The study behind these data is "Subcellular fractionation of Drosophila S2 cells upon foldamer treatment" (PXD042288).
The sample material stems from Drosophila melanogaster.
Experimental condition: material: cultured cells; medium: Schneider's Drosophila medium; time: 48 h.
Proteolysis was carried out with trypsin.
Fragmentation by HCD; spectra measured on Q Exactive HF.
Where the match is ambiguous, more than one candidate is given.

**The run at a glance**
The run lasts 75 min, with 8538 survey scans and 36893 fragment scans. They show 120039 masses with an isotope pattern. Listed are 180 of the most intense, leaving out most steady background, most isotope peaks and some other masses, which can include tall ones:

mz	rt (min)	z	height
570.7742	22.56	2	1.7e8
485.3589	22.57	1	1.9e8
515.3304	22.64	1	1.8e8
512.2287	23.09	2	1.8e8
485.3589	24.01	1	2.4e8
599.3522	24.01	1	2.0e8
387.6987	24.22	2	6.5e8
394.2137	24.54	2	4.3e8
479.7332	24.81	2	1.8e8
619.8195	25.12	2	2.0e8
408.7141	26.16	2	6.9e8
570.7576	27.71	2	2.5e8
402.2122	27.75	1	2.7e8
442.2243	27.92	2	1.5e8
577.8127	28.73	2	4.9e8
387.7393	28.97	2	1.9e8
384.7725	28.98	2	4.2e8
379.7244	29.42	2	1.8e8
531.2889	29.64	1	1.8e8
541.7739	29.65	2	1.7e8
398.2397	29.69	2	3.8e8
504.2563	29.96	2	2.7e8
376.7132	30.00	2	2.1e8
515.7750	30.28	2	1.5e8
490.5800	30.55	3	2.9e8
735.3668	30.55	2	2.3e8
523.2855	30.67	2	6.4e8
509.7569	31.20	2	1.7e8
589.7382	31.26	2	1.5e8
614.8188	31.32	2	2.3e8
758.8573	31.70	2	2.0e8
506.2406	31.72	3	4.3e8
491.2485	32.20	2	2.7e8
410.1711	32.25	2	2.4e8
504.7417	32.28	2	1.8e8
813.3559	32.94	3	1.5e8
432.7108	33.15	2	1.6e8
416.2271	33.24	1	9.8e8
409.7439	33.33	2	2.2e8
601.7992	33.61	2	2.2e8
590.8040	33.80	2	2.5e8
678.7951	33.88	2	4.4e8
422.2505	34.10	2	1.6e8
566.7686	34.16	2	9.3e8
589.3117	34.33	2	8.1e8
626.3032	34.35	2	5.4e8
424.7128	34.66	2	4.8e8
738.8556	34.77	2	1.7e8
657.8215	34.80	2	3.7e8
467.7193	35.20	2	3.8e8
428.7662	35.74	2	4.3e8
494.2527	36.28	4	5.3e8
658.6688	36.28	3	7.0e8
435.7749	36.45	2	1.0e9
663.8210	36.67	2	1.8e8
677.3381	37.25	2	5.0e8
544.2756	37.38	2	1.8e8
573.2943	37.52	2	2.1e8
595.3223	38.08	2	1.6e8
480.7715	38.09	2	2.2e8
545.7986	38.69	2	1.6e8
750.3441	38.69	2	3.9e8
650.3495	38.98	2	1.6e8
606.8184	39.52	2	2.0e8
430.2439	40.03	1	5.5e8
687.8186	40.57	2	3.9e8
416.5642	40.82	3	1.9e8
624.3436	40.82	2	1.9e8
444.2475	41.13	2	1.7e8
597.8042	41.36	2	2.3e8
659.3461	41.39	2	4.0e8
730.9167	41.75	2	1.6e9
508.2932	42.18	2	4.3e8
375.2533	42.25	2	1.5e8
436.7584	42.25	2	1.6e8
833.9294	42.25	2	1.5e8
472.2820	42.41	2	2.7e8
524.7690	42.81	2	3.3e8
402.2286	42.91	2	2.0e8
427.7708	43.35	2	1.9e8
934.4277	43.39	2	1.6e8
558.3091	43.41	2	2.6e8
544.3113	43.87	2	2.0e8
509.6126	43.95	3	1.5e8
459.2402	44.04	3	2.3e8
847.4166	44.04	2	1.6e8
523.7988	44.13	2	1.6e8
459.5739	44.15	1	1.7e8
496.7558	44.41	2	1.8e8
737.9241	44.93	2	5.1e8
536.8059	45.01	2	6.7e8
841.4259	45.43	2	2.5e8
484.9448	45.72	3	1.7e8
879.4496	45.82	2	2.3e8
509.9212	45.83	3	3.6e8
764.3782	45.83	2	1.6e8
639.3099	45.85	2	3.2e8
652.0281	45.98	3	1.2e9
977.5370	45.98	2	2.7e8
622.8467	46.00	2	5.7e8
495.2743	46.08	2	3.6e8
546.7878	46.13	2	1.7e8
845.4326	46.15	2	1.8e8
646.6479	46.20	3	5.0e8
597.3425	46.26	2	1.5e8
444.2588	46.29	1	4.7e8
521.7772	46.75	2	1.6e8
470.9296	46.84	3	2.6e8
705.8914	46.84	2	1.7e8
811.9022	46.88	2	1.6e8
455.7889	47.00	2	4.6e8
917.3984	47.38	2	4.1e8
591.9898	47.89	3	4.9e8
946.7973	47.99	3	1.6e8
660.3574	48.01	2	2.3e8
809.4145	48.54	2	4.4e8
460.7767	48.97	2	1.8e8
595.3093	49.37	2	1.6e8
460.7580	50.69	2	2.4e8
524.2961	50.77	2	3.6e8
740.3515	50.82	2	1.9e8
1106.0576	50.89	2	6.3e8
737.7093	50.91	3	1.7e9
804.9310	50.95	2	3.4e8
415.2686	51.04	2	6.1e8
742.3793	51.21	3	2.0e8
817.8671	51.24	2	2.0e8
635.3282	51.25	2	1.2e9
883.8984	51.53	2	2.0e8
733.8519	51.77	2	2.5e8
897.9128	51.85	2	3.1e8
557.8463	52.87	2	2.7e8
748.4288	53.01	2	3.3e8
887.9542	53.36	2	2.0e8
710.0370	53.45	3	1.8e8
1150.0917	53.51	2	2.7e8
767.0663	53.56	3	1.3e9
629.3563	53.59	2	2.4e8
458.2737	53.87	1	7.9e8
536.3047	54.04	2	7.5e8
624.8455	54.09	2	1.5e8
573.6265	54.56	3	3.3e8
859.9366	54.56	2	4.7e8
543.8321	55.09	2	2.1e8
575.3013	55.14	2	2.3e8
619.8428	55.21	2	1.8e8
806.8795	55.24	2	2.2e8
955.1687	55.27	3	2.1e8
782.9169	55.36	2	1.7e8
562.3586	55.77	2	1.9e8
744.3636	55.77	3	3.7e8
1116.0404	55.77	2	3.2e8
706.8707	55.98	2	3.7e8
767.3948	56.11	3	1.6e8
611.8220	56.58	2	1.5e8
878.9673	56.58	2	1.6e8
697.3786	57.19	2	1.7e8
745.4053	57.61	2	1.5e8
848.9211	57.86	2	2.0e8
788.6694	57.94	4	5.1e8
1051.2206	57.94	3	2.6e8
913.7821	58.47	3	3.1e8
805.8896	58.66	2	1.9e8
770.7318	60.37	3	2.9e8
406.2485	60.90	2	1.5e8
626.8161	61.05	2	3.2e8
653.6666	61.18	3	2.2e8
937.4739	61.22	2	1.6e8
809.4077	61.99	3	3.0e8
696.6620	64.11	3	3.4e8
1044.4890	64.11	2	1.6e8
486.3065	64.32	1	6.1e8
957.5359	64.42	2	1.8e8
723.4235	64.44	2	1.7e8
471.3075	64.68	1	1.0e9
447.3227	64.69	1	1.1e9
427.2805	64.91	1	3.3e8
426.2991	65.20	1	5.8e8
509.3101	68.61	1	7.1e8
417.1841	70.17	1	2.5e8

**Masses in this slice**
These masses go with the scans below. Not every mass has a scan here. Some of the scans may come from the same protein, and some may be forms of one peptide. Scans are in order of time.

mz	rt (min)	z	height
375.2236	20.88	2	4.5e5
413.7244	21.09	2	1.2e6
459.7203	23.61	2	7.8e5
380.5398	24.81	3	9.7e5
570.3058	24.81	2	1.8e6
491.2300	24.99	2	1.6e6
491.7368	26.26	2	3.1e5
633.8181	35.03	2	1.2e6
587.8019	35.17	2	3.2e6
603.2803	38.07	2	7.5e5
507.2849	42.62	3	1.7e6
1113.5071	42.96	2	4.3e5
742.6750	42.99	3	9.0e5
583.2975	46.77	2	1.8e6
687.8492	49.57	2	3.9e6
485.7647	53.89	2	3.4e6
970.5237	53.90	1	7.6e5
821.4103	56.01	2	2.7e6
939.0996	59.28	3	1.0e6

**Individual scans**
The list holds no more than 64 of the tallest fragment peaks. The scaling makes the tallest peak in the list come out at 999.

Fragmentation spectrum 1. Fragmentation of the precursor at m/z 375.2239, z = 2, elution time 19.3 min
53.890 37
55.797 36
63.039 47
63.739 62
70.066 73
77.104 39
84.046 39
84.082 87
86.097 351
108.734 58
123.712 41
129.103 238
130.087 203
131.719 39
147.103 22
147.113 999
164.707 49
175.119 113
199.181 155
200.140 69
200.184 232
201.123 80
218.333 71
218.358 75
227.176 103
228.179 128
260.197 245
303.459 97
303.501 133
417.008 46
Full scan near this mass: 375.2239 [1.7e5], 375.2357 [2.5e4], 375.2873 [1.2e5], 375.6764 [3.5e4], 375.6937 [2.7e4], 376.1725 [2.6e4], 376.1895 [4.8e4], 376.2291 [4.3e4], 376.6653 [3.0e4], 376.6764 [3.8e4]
Proposed peptide: unidentified

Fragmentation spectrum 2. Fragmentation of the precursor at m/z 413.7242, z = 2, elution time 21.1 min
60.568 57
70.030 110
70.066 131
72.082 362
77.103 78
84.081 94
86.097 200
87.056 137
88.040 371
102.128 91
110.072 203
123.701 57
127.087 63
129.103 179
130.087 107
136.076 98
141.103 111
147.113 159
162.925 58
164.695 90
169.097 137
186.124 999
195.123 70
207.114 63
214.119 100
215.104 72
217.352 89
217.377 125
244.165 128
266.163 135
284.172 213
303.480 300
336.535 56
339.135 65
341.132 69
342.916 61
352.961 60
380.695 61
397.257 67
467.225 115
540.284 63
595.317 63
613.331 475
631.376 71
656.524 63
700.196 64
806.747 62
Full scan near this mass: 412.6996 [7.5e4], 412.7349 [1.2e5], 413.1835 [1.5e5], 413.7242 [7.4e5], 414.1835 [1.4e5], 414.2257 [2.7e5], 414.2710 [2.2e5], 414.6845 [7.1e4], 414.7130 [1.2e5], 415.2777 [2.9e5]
Proposed peptide: NVDTLHK
P(correct): 65%
Other possibilities: anything else, probability 35%
Annotated peaks: 72.082 imm(V) | 84.081 imm(K-NH3) | 86.097 imm(L/I) | 87.056 a1 | 88.040 imm(D) | 110.072 imm(H) | 129.103 y1-H2O | 130.087 y1-NH3 | 147.113 y1 | 186.124 a2 | 214.119 b2 | 215.104 internal VD | 266.163 y2-H2O | 284.172 y2 | 397.257 y3 | 467.225 internal DTLH | 595.317 y5-H2O | 613.331 y5

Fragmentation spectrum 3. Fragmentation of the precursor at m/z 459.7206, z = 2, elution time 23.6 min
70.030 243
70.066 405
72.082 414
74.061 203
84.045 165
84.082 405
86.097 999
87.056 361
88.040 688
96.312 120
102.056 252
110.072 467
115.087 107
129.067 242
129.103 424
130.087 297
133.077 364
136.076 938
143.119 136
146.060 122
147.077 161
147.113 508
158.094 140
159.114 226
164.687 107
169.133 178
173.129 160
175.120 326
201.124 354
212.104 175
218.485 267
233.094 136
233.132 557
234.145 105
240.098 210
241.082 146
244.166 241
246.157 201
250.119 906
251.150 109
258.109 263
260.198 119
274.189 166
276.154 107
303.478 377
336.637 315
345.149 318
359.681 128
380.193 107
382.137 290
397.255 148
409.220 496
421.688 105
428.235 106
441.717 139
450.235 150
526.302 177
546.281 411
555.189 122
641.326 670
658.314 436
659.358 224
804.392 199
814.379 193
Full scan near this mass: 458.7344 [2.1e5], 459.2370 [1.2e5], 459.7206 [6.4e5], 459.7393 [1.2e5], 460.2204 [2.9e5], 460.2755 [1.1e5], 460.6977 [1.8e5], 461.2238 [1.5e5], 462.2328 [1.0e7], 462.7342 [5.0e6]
Proposed peptide: NYDEHLK
P(correct): 98%
Annotated peaks: 84.045 imm(E-H2O) | 84.082 imm(K-NH3) | 86.097 imm(L/I) | 87.056 a1 | 88.040 imm(D) | 102.056 imm(E) | 110.072 imm(H) | 129.103 y1-H2O | 130.087 y1-NH3 | 136.076 imm(Y) | 147.113 y1 | 250.119 a2 | 260.198 y2 | 380.193 internal EHL | 382.137 internal DEH | 397.255 y3 | 526.302 y4 | 641.326 y5 | 804.392 y6

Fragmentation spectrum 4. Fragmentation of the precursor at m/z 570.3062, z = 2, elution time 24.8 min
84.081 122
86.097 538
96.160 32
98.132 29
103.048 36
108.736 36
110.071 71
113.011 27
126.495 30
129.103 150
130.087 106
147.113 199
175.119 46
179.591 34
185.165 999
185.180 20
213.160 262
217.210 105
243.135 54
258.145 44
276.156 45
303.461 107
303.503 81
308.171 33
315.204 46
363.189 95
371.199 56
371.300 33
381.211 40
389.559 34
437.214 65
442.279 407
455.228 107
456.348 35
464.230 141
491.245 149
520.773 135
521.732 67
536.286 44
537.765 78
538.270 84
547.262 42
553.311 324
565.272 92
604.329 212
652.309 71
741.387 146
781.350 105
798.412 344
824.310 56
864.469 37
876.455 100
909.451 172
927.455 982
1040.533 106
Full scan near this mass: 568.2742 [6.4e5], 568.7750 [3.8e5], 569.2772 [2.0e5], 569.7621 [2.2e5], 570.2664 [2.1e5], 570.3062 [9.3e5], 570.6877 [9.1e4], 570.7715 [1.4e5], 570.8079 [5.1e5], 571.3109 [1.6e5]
Proposed peptide: VIEGHLQSEK
P(correct): 99%
Annotated peaks: 84.081 imm(K-NH3) | 86.097 imm(L/I) | 110.071 imm(H) | 129.103 y1-H2O | 130.087 y1-NH3 | 147.113 y1 | 185.165 a2 | 213.160 b2 | 243.135 internal IE | 258.145 y2-H2O | 276.156 y2 | 308.171 internal GHL | 363.189 y3 | 371.199 y6²⁺ | 381.211 b4-H2O | 437.214 internal IEGH | 455.228 y8-H2O²⁺ | 464.230 y8²⁺ | 491.245 y4 | 520.773 y9²⁺ | 536.286 b5 | 604.329 y5 | 741.387 y6 | 798.412 y7 | 864.469 b8 | 909.451 y8-H2O | 927.455 y8 | 1040.533 y9

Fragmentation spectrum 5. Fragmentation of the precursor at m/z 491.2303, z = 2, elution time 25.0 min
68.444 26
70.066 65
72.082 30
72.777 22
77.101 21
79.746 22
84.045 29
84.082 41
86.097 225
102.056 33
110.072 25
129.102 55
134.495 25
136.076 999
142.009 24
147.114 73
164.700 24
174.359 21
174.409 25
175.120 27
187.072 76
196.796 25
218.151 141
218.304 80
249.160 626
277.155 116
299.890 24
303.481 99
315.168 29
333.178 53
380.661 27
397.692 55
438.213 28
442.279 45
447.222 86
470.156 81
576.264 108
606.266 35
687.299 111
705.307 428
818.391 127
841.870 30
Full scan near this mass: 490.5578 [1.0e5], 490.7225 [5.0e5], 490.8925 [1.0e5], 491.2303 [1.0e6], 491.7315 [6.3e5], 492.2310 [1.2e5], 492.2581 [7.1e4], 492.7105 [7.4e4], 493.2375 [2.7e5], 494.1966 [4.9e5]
Proposed peptide: YLEENDAK
P(correct): 99%
Annotated peaks: 84.045 imm(E-H2O) | 84.082 imm(K-NH3) | 86.097 imm(L/I) | 102.056 imm(E) | 129.102 y1-H2O | 136.076 imm(Y) | 147.114 y1 | 187.072 internal DA | 218.151 y2 | 249.160 a2 | 277.155 b2 | 315.168 y3-H2O | 333.178 y3 | 447.222 y4 | 576.264 y5 | 687.299 y6-H2O | 705.307 y6 | 818.391 y7

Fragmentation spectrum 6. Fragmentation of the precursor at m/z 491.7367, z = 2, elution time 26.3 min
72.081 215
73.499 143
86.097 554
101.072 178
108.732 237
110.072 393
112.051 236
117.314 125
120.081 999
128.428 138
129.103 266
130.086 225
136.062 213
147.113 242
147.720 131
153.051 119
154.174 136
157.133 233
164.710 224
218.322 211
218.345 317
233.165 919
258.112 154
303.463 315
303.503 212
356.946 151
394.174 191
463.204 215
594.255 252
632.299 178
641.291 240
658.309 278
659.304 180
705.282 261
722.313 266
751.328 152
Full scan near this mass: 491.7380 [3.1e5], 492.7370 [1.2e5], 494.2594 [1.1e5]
Proposed peptide: FLQDQM[Oxidation]GK
P(correct): 98%
Annotated peaks: 86.097 imm(L/I) | 101.072 imm(Q) | 120.081 imm(F) | 129.103 y1-H2O | 130.086 y1-NH3 | 147.113 y1 | 233.165 a2 | 594.255 y5 | 632.299 b5 | 705.282 y6-NH3 | 722.313 y6

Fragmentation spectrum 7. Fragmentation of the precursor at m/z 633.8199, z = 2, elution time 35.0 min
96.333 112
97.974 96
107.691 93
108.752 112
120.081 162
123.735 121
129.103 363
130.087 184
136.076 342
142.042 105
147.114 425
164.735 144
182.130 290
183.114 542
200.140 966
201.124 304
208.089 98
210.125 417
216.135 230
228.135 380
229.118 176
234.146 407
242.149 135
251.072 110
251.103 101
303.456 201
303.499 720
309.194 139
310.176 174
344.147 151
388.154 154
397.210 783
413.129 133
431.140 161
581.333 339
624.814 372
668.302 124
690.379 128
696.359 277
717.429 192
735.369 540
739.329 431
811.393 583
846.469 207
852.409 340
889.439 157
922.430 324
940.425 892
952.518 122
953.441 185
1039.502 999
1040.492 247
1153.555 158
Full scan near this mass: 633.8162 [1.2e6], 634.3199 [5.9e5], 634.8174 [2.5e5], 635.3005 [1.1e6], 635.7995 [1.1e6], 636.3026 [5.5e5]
Proposed peptide: QVVEDDAIYSK
P(correct): 90%
Annotated peaks: 129.103 y1-H2O | 130.087 y1-NH3 | 136.076 imm(Y) | 147.114 y1 | 200.140 a2 | 201.124 internal VE-CO | 210.125 b2-H2O | 216.135 y2-H2O | 228.135 b2 | 229.118 internal VE | 234.146 y2 | 251.103 internal YS | 309.194 b3-H2O | 310.176 b3-NH3 | 344.147 internal VED | 397.210 y3 | 431.140 internal EDDA | 581.333 y5 | 624.814 precursor-H2O²⁺ | 696.359 y6 | 739.329 b7-H2O | 811.393 y7 | 852.409 b8-H2O | 940.425 y8 | 1039.502 y9

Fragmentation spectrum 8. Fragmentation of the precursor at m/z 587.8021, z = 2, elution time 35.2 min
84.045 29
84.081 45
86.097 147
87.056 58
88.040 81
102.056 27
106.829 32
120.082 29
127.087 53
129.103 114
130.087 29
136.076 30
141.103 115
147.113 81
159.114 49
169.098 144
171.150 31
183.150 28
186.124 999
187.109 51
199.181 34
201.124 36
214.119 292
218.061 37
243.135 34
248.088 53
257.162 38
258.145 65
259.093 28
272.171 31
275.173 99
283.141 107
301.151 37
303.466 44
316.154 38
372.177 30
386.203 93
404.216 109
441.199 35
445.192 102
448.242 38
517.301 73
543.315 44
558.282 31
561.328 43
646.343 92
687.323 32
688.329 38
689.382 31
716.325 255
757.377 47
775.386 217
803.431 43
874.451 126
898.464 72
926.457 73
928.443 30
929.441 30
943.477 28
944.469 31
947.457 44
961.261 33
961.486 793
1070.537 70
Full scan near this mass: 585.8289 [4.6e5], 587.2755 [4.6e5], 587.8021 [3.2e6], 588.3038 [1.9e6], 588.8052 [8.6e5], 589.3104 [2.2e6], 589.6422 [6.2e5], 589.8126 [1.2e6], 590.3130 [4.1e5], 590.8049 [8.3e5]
Proposed peptide: NVSVEEIEQK
P(correct): 99%
Annotated peaks: 84.045 imm(E-H2O) | 84.081 imm(K-NH3) | 86.097 imm(L/I) | 87.056 a1 | 102.056 imm(E) | 129.103 y1-H2O | 130.087 y1-NH3 | 147.113 y1 | 159.114 internal VS-CO | 169.098 internal VS-H2O | 186.124 a2 | 187.109 internal VS | 214.119 b2 | 243.135 internal EI | 257.162 y2-H2O | 258.145 y2-NH3 | 259.093 internal EE | 275.173 y2 | 283.141 b3-H2O | 301.151 b3 | 372.177 internal EEI | 386.203 y3-H2O | 404.216 y3 | 445.192 internal SVEE | 517.301 y4 | 646.343 y5 | 757.377 y6-H2O | 775.386 y6 | 874.451 y7 | 943.477 y8-H2O | 944.469 y8-NH3 | 961.486 y8

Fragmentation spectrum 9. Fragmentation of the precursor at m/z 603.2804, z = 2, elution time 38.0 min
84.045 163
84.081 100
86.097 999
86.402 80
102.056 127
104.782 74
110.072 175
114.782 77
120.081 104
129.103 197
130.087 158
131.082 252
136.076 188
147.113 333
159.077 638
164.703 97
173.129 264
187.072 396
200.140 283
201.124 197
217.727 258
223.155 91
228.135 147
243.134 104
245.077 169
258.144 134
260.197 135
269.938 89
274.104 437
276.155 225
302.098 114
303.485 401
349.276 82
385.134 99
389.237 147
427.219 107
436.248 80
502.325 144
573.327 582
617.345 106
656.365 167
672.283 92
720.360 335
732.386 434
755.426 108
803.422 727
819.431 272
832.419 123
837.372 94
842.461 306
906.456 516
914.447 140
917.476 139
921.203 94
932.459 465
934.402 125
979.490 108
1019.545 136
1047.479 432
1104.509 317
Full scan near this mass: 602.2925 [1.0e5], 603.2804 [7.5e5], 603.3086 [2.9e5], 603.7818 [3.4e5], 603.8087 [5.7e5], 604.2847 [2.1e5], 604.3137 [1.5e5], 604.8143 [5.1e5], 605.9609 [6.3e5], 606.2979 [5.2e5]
Proposed peptide: TGDEADDLLEK
P(correct): 99%
Annotated peaks: 84.045 imm(E-H2O) | 84.081 imm(K-NH3) | 86.097 imm(L/I) | 102.056 imm(E) | 129.103 y1-H2O | 130.087 y1-NH3 | 131.082 a2 | 147.113 y1 | 159.077 b2 | 243.134 internal LE | 245.077 internal DE | 258.144 y2-H2O | 274.104 b3 | 276.155 y2 | 302.098 internal GDE | 385.134 b4-H2O | 389.237 y3 | 502.325 y4 | 617.345 y5 | 732.386 y6 | 803.422 y7 | 914.447 y8-H2O | 932.459 y8 | 1047.479 y9 | 1104.509 y10
Likely interfering peptide: GELSVM[Oxidation]PSEIK (2+), giving 187.072 b2 | 260.197 y2 | 573.327 y5 | 720.360 y6 | 819.431 y7 | 906.456 y8 | 1019.545 y9

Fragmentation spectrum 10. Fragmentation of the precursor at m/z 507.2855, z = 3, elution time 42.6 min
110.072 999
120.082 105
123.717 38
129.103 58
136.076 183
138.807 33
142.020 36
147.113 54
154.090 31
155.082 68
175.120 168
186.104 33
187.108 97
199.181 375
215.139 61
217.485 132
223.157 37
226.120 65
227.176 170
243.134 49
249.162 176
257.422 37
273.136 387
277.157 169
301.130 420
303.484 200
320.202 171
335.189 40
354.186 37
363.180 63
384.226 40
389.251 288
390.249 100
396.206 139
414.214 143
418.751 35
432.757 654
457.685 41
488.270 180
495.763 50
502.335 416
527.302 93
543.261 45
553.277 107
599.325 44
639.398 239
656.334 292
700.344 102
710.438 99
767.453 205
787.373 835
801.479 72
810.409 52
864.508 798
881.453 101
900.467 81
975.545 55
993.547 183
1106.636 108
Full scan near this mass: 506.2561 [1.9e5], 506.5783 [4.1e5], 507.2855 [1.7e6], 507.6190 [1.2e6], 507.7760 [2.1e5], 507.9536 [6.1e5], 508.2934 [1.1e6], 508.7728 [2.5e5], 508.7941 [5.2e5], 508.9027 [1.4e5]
Proposed peptide: HYLLEPGAHITLR
P(correct): 99%
Annotated peaks: 110.072 imm(H) | 136.076 imm(Y) | 155.082 internal PG | 175.120 y1 | 199.181 internal LL-CO | 215.139 internal IT | 226.120 internal PGA | 227.176 internal LL | 243.134 internal LE | 249.162 internal YL-CO | 273.136 a2 | 277.157 internal YL | 301.130 b2 | 320.202 y5²⁺ | 363.180 internal PGAH | 384.226 y7²⁺ | 389.251 y3 | 396.206 b3-H2O | 414.214 b3 | 432.757 y8²⁺ | 488.270 y9-H2O²⁺ | 502.335 y4 | 527.302 b4 | 639.398 y5 | 656.334 b5 | 710.438 y6 | 767.453 y7 | 810.409 b7 | 864.508 y8 | 881.453 b8 | 975.545 y9-H2O | 993.547 y9 | 1106.636 y10

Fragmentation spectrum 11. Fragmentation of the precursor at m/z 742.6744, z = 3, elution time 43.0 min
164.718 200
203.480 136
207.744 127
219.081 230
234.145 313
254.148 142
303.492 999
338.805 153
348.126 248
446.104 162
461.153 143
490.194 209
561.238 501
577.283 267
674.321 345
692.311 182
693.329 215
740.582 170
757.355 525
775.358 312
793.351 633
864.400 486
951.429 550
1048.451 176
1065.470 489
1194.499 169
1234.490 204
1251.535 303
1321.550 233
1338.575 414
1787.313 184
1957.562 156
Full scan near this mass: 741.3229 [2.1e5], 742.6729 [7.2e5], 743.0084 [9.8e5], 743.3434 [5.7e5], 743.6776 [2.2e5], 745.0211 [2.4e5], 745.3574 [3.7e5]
Proposed peptide: M[Oxidation]AEAAALTLSGENSATDEDVSK
P(correct): 99%
Annotated peaks: 219.081 b2 | 234.145 y2 | 348.126 b3 | 461.153 internal TDED | 490.194 b5 | 561.238 b6 | 577.283 y5 | 674.321 b7 | 692.311 y6 | 757.355 b8-H2O | 775.358 b8 | 793.351 y7 | 864.400 y8 | 951.429 y9 | 1048.451 y10-NH3 | 1065.470 y10 | 1194.499 y11 | 1234.490 y12-NH3 | 1251.535 y12 | 1321.550 y13-NH3 | 1338.575 y13

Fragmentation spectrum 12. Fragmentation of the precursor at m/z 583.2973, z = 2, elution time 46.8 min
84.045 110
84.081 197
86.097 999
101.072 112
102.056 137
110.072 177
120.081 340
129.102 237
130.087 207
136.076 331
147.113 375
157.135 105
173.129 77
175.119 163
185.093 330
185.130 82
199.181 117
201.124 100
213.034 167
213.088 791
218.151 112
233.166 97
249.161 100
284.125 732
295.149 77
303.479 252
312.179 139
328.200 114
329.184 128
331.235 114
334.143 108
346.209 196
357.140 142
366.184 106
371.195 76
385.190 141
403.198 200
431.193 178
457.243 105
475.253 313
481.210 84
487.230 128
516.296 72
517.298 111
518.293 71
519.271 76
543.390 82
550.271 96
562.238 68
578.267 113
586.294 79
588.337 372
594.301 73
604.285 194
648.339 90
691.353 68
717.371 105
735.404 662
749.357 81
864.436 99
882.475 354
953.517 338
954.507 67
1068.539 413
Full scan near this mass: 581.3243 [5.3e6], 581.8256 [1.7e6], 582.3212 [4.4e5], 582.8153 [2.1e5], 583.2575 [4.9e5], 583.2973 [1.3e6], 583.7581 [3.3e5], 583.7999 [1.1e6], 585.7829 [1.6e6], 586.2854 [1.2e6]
Proposed peptide: PDAFFIEQAK
P(correct): 99%
Annotated peaks: 84.045 imm(E-H2O) | 84.081 imm(K-NH3) | 86.097 imm(L/I) | 101.072 imm(Q) | 102.056 imm(E) | 120.081 imm(F) | 129.102 y1-H2O | 130.087 y1-NH3 | 147.113 y1 | 185.093 a2 | 201.124 y2-NH3 | 213.088 b2 | 218.151 y2 | 284.125 b3 | 328.200 y3-H2O | 329.184 y3-NH3 | 334.143 internal DAF | 346.209 y3 | 366.184 internal AFF | 371.195 internal IEQ | 403.198 a4 | 431.193 b4 | 457.243 y4-H2O | 475.253 y4 | 481.210 internal DAFF | 550.271 a5 | 578.267 b5 | 588.337 y5 | 691.353 b6 | 735.404 y6 | 882.475 y7 | 953.517 y8 | 1068.539 y9

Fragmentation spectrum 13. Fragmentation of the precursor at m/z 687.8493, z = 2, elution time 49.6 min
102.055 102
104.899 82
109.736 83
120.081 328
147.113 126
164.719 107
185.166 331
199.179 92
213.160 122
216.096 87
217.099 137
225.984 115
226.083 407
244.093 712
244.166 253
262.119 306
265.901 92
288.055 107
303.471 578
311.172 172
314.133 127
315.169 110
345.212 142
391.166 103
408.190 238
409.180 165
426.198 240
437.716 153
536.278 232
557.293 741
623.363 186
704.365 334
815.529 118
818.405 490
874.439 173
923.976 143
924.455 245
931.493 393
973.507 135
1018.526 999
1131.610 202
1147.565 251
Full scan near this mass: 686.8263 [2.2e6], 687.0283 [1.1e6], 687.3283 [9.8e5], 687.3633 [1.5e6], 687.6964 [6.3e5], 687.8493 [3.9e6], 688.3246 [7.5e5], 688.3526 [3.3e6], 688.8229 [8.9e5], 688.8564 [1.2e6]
Proposed peptide: ENISLNFPDTPK
P(correct): 99%
Annotated peaks: 102.055 a1 | 120.081 imm(F) | 147.113 y1 | 216.096 a2 | 226.083 b2-H2O | 244.093 b2 | 244.166 y2 | 262.119 internal NF | 314.133 internal PDT | 315.169 internal NIS | 345.212 y3 | 426.198 b4-H2O | 557.293 b5 | 704.365 y6 | 818.405 b7 | 931.493 y8 | 1018.526 y9 | 1131.610 y10

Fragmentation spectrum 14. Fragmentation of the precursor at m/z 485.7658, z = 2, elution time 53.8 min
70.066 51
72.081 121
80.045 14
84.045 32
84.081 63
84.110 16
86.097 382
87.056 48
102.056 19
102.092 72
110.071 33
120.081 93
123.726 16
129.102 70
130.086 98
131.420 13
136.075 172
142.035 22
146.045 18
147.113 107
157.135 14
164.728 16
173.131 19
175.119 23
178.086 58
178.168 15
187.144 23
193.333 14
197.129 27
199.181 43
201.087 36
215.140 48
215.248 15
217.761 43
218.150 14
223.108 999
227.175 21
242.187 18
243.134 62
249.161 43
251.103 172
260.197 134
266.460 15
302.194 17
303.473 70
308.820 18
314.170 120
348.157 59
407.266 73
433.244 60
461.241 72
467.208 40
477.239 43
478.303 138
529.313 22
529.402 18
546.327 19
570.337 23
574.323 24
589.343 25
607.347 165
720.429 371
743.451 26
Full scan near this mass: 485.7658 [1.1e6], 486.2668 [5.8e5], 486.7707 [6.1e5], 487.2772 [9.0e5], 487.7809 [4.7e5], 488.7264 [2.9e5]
Proposed peptide: SYLEAFLK
P(correct): 99%
Annotated peaks: 84.045 imm(E-H2O) | 84.081 imm(K-NH3) | 86.097 imm(L/I) | 102.056 imm(E) | 120.081 imm(F) | 129.102 y1-H2O | 130.086 y1-NH3 | 136.075 imm(Y) | 147.113 y1 | 201.087 internal EA | 215.140 internal LE-CO | 223.108 a2 | 242.187 y2-H2O | 243.134 internal LE | 251.103 b2 | 260.197 y2 | 314.170 internal LEA | 348.157 internal EAF | 407.266 y3 | 433.244 y7-H2O²⁺ | 461.241 internal LEAF | 478.303 y4 | 607.347 y5 | 720.429 y6

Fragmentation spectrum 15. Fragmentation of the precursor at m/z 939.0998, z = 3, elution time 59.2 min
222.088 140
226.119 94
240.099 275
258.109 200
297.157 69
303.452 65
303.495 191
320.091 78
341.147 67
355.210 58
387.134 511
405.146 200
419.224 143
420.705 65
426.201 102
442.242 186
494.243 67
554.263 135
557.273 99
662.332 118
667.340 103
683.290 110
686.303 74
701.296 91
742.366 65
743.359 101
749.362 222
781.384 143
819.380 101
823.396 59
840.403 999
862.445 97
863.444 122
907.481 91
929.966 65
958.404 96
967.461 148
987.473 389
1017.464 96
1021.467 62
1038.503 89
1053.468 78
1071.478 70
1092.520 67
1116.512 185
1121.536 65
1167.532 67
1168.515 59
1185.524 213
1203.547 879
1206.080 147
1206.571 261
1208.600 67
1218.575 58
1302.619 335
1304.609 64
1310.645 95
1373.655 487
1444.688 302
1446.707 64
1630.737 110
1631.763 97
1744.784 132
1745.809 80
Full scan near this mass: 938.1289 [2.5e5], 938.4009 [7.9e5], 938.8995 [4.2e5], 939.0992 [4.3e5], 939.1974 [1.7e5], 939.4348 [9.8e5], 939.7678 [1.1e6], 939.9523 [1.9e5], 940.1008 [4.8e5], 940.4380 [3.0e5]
Proposed peptide: EQM[Oxidation]PQAEQLNWAAVSEFPWDSHAK
P(correct): 99%
Annotated peaks: 226.119 internal PQ | 240.099 b2-H2O | 258.109 b2 | 297.157 internal PQA | 341.147 b3-CH4SO | 355.210 y3 | 387.134 b3-H2O | 405.146 b3 | 420.705 y7²⁺ | 426.201 internal PQAE | 442.242 y4 | 494.243 y8²⁺ | 554.263 internal PQAEQ | 557.273 y5 | 667.340 internal PQAEQL | 683.290 b6-H2O | 701.296 b6 | 840.403 y7 | 958.404 b8 | 987.473 y8 | 1053.468 b9-H2O | 1071.478 b9 | 1116.512 y9 | 1185.524 b10 | 1203.547 y10 | 1206.080 y21²⁺ | 1206.571 y21²⁺ M+1 | 1302.619 y11 | 1373.655 y12 | 1444.688 y13

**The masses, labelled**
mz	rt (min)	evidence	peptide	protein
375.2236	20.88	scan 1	unassigned	-
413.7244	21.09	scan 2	NVDTLHK (uncertain)	RE45246p (Q8SYQ1), if the peptide is right
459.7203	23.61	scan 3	NYDEHLK	Nup50
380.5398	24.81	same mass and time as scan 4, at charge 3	VIEGHLQSEK	Peroxin-19 (H0RND5)
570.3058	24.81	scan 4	VIEGHLQSEK	Peroxin-19 (H0RND5)
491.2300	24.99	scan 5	YLEENDAK	Peroxin-19 (H0RND5)
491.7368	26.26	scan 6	FLQDQM[Oxidation]GK	Nup50
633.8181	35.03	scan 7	QVVEDDAIYSK	Nup50
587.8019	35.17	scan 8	NVSVEEIEQK	stai
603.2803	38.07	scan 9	TGDEADDLLEK	Nup50
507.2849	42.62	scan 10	HYLLEPGAHITLR	RE45246p (Q8SYQ1)
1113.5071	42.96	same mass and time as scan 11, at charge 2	M[Oxidation]AEAAALTLSGENSATDEDVSK	Peroxin-19 (H0RND5)
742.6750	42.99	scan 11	M[Oxidation]AEAAALTLSGENSATDEDVSK	Peroxin-19 (H0RND5)
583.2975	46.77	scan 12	PDAFFIEQAK	Peroxin-19 (H0RND5)
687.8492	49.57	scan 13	ENISLNFPDTPK	RE45246p (Q8SYQ1)
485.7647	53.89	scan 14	SYLEAFLK	RE45246p (Q8SYQ1)
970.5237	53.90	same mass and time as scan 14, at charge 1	SYLEAFLK	RE45246p (Q8SYQ1)
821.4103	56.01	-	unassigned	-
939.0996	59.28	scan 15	EQM[Oxidation]PQAEQLNWAAVSEFPWDSHAK	RE45246p (Q8SYQ1)

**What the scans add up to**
- Scans 3, 6, 7 and 9: 4 peptides of Nuclear pore complex protein Nup50 (Nup50, Q7K0D8). These scans cover residues 209-216, 228-234, 452-462 and 548-558 of its 564 residues.
- Scans 4, 5, 11 and 12: 4 peptides of Peroxin-19 (CG5325-RA, H0RND5). These scans cover residues 67-76, 113-134, 213-220 and 238-247 of its 308 residues.
- Scans 10, 13, 14 and 15: 4 peptides of RE45246p (CG7889, Q8SYQ1). These scans cover residues 56-63, 103-115 and 194-229 of its 319 residues. Scan 2 may belong here too.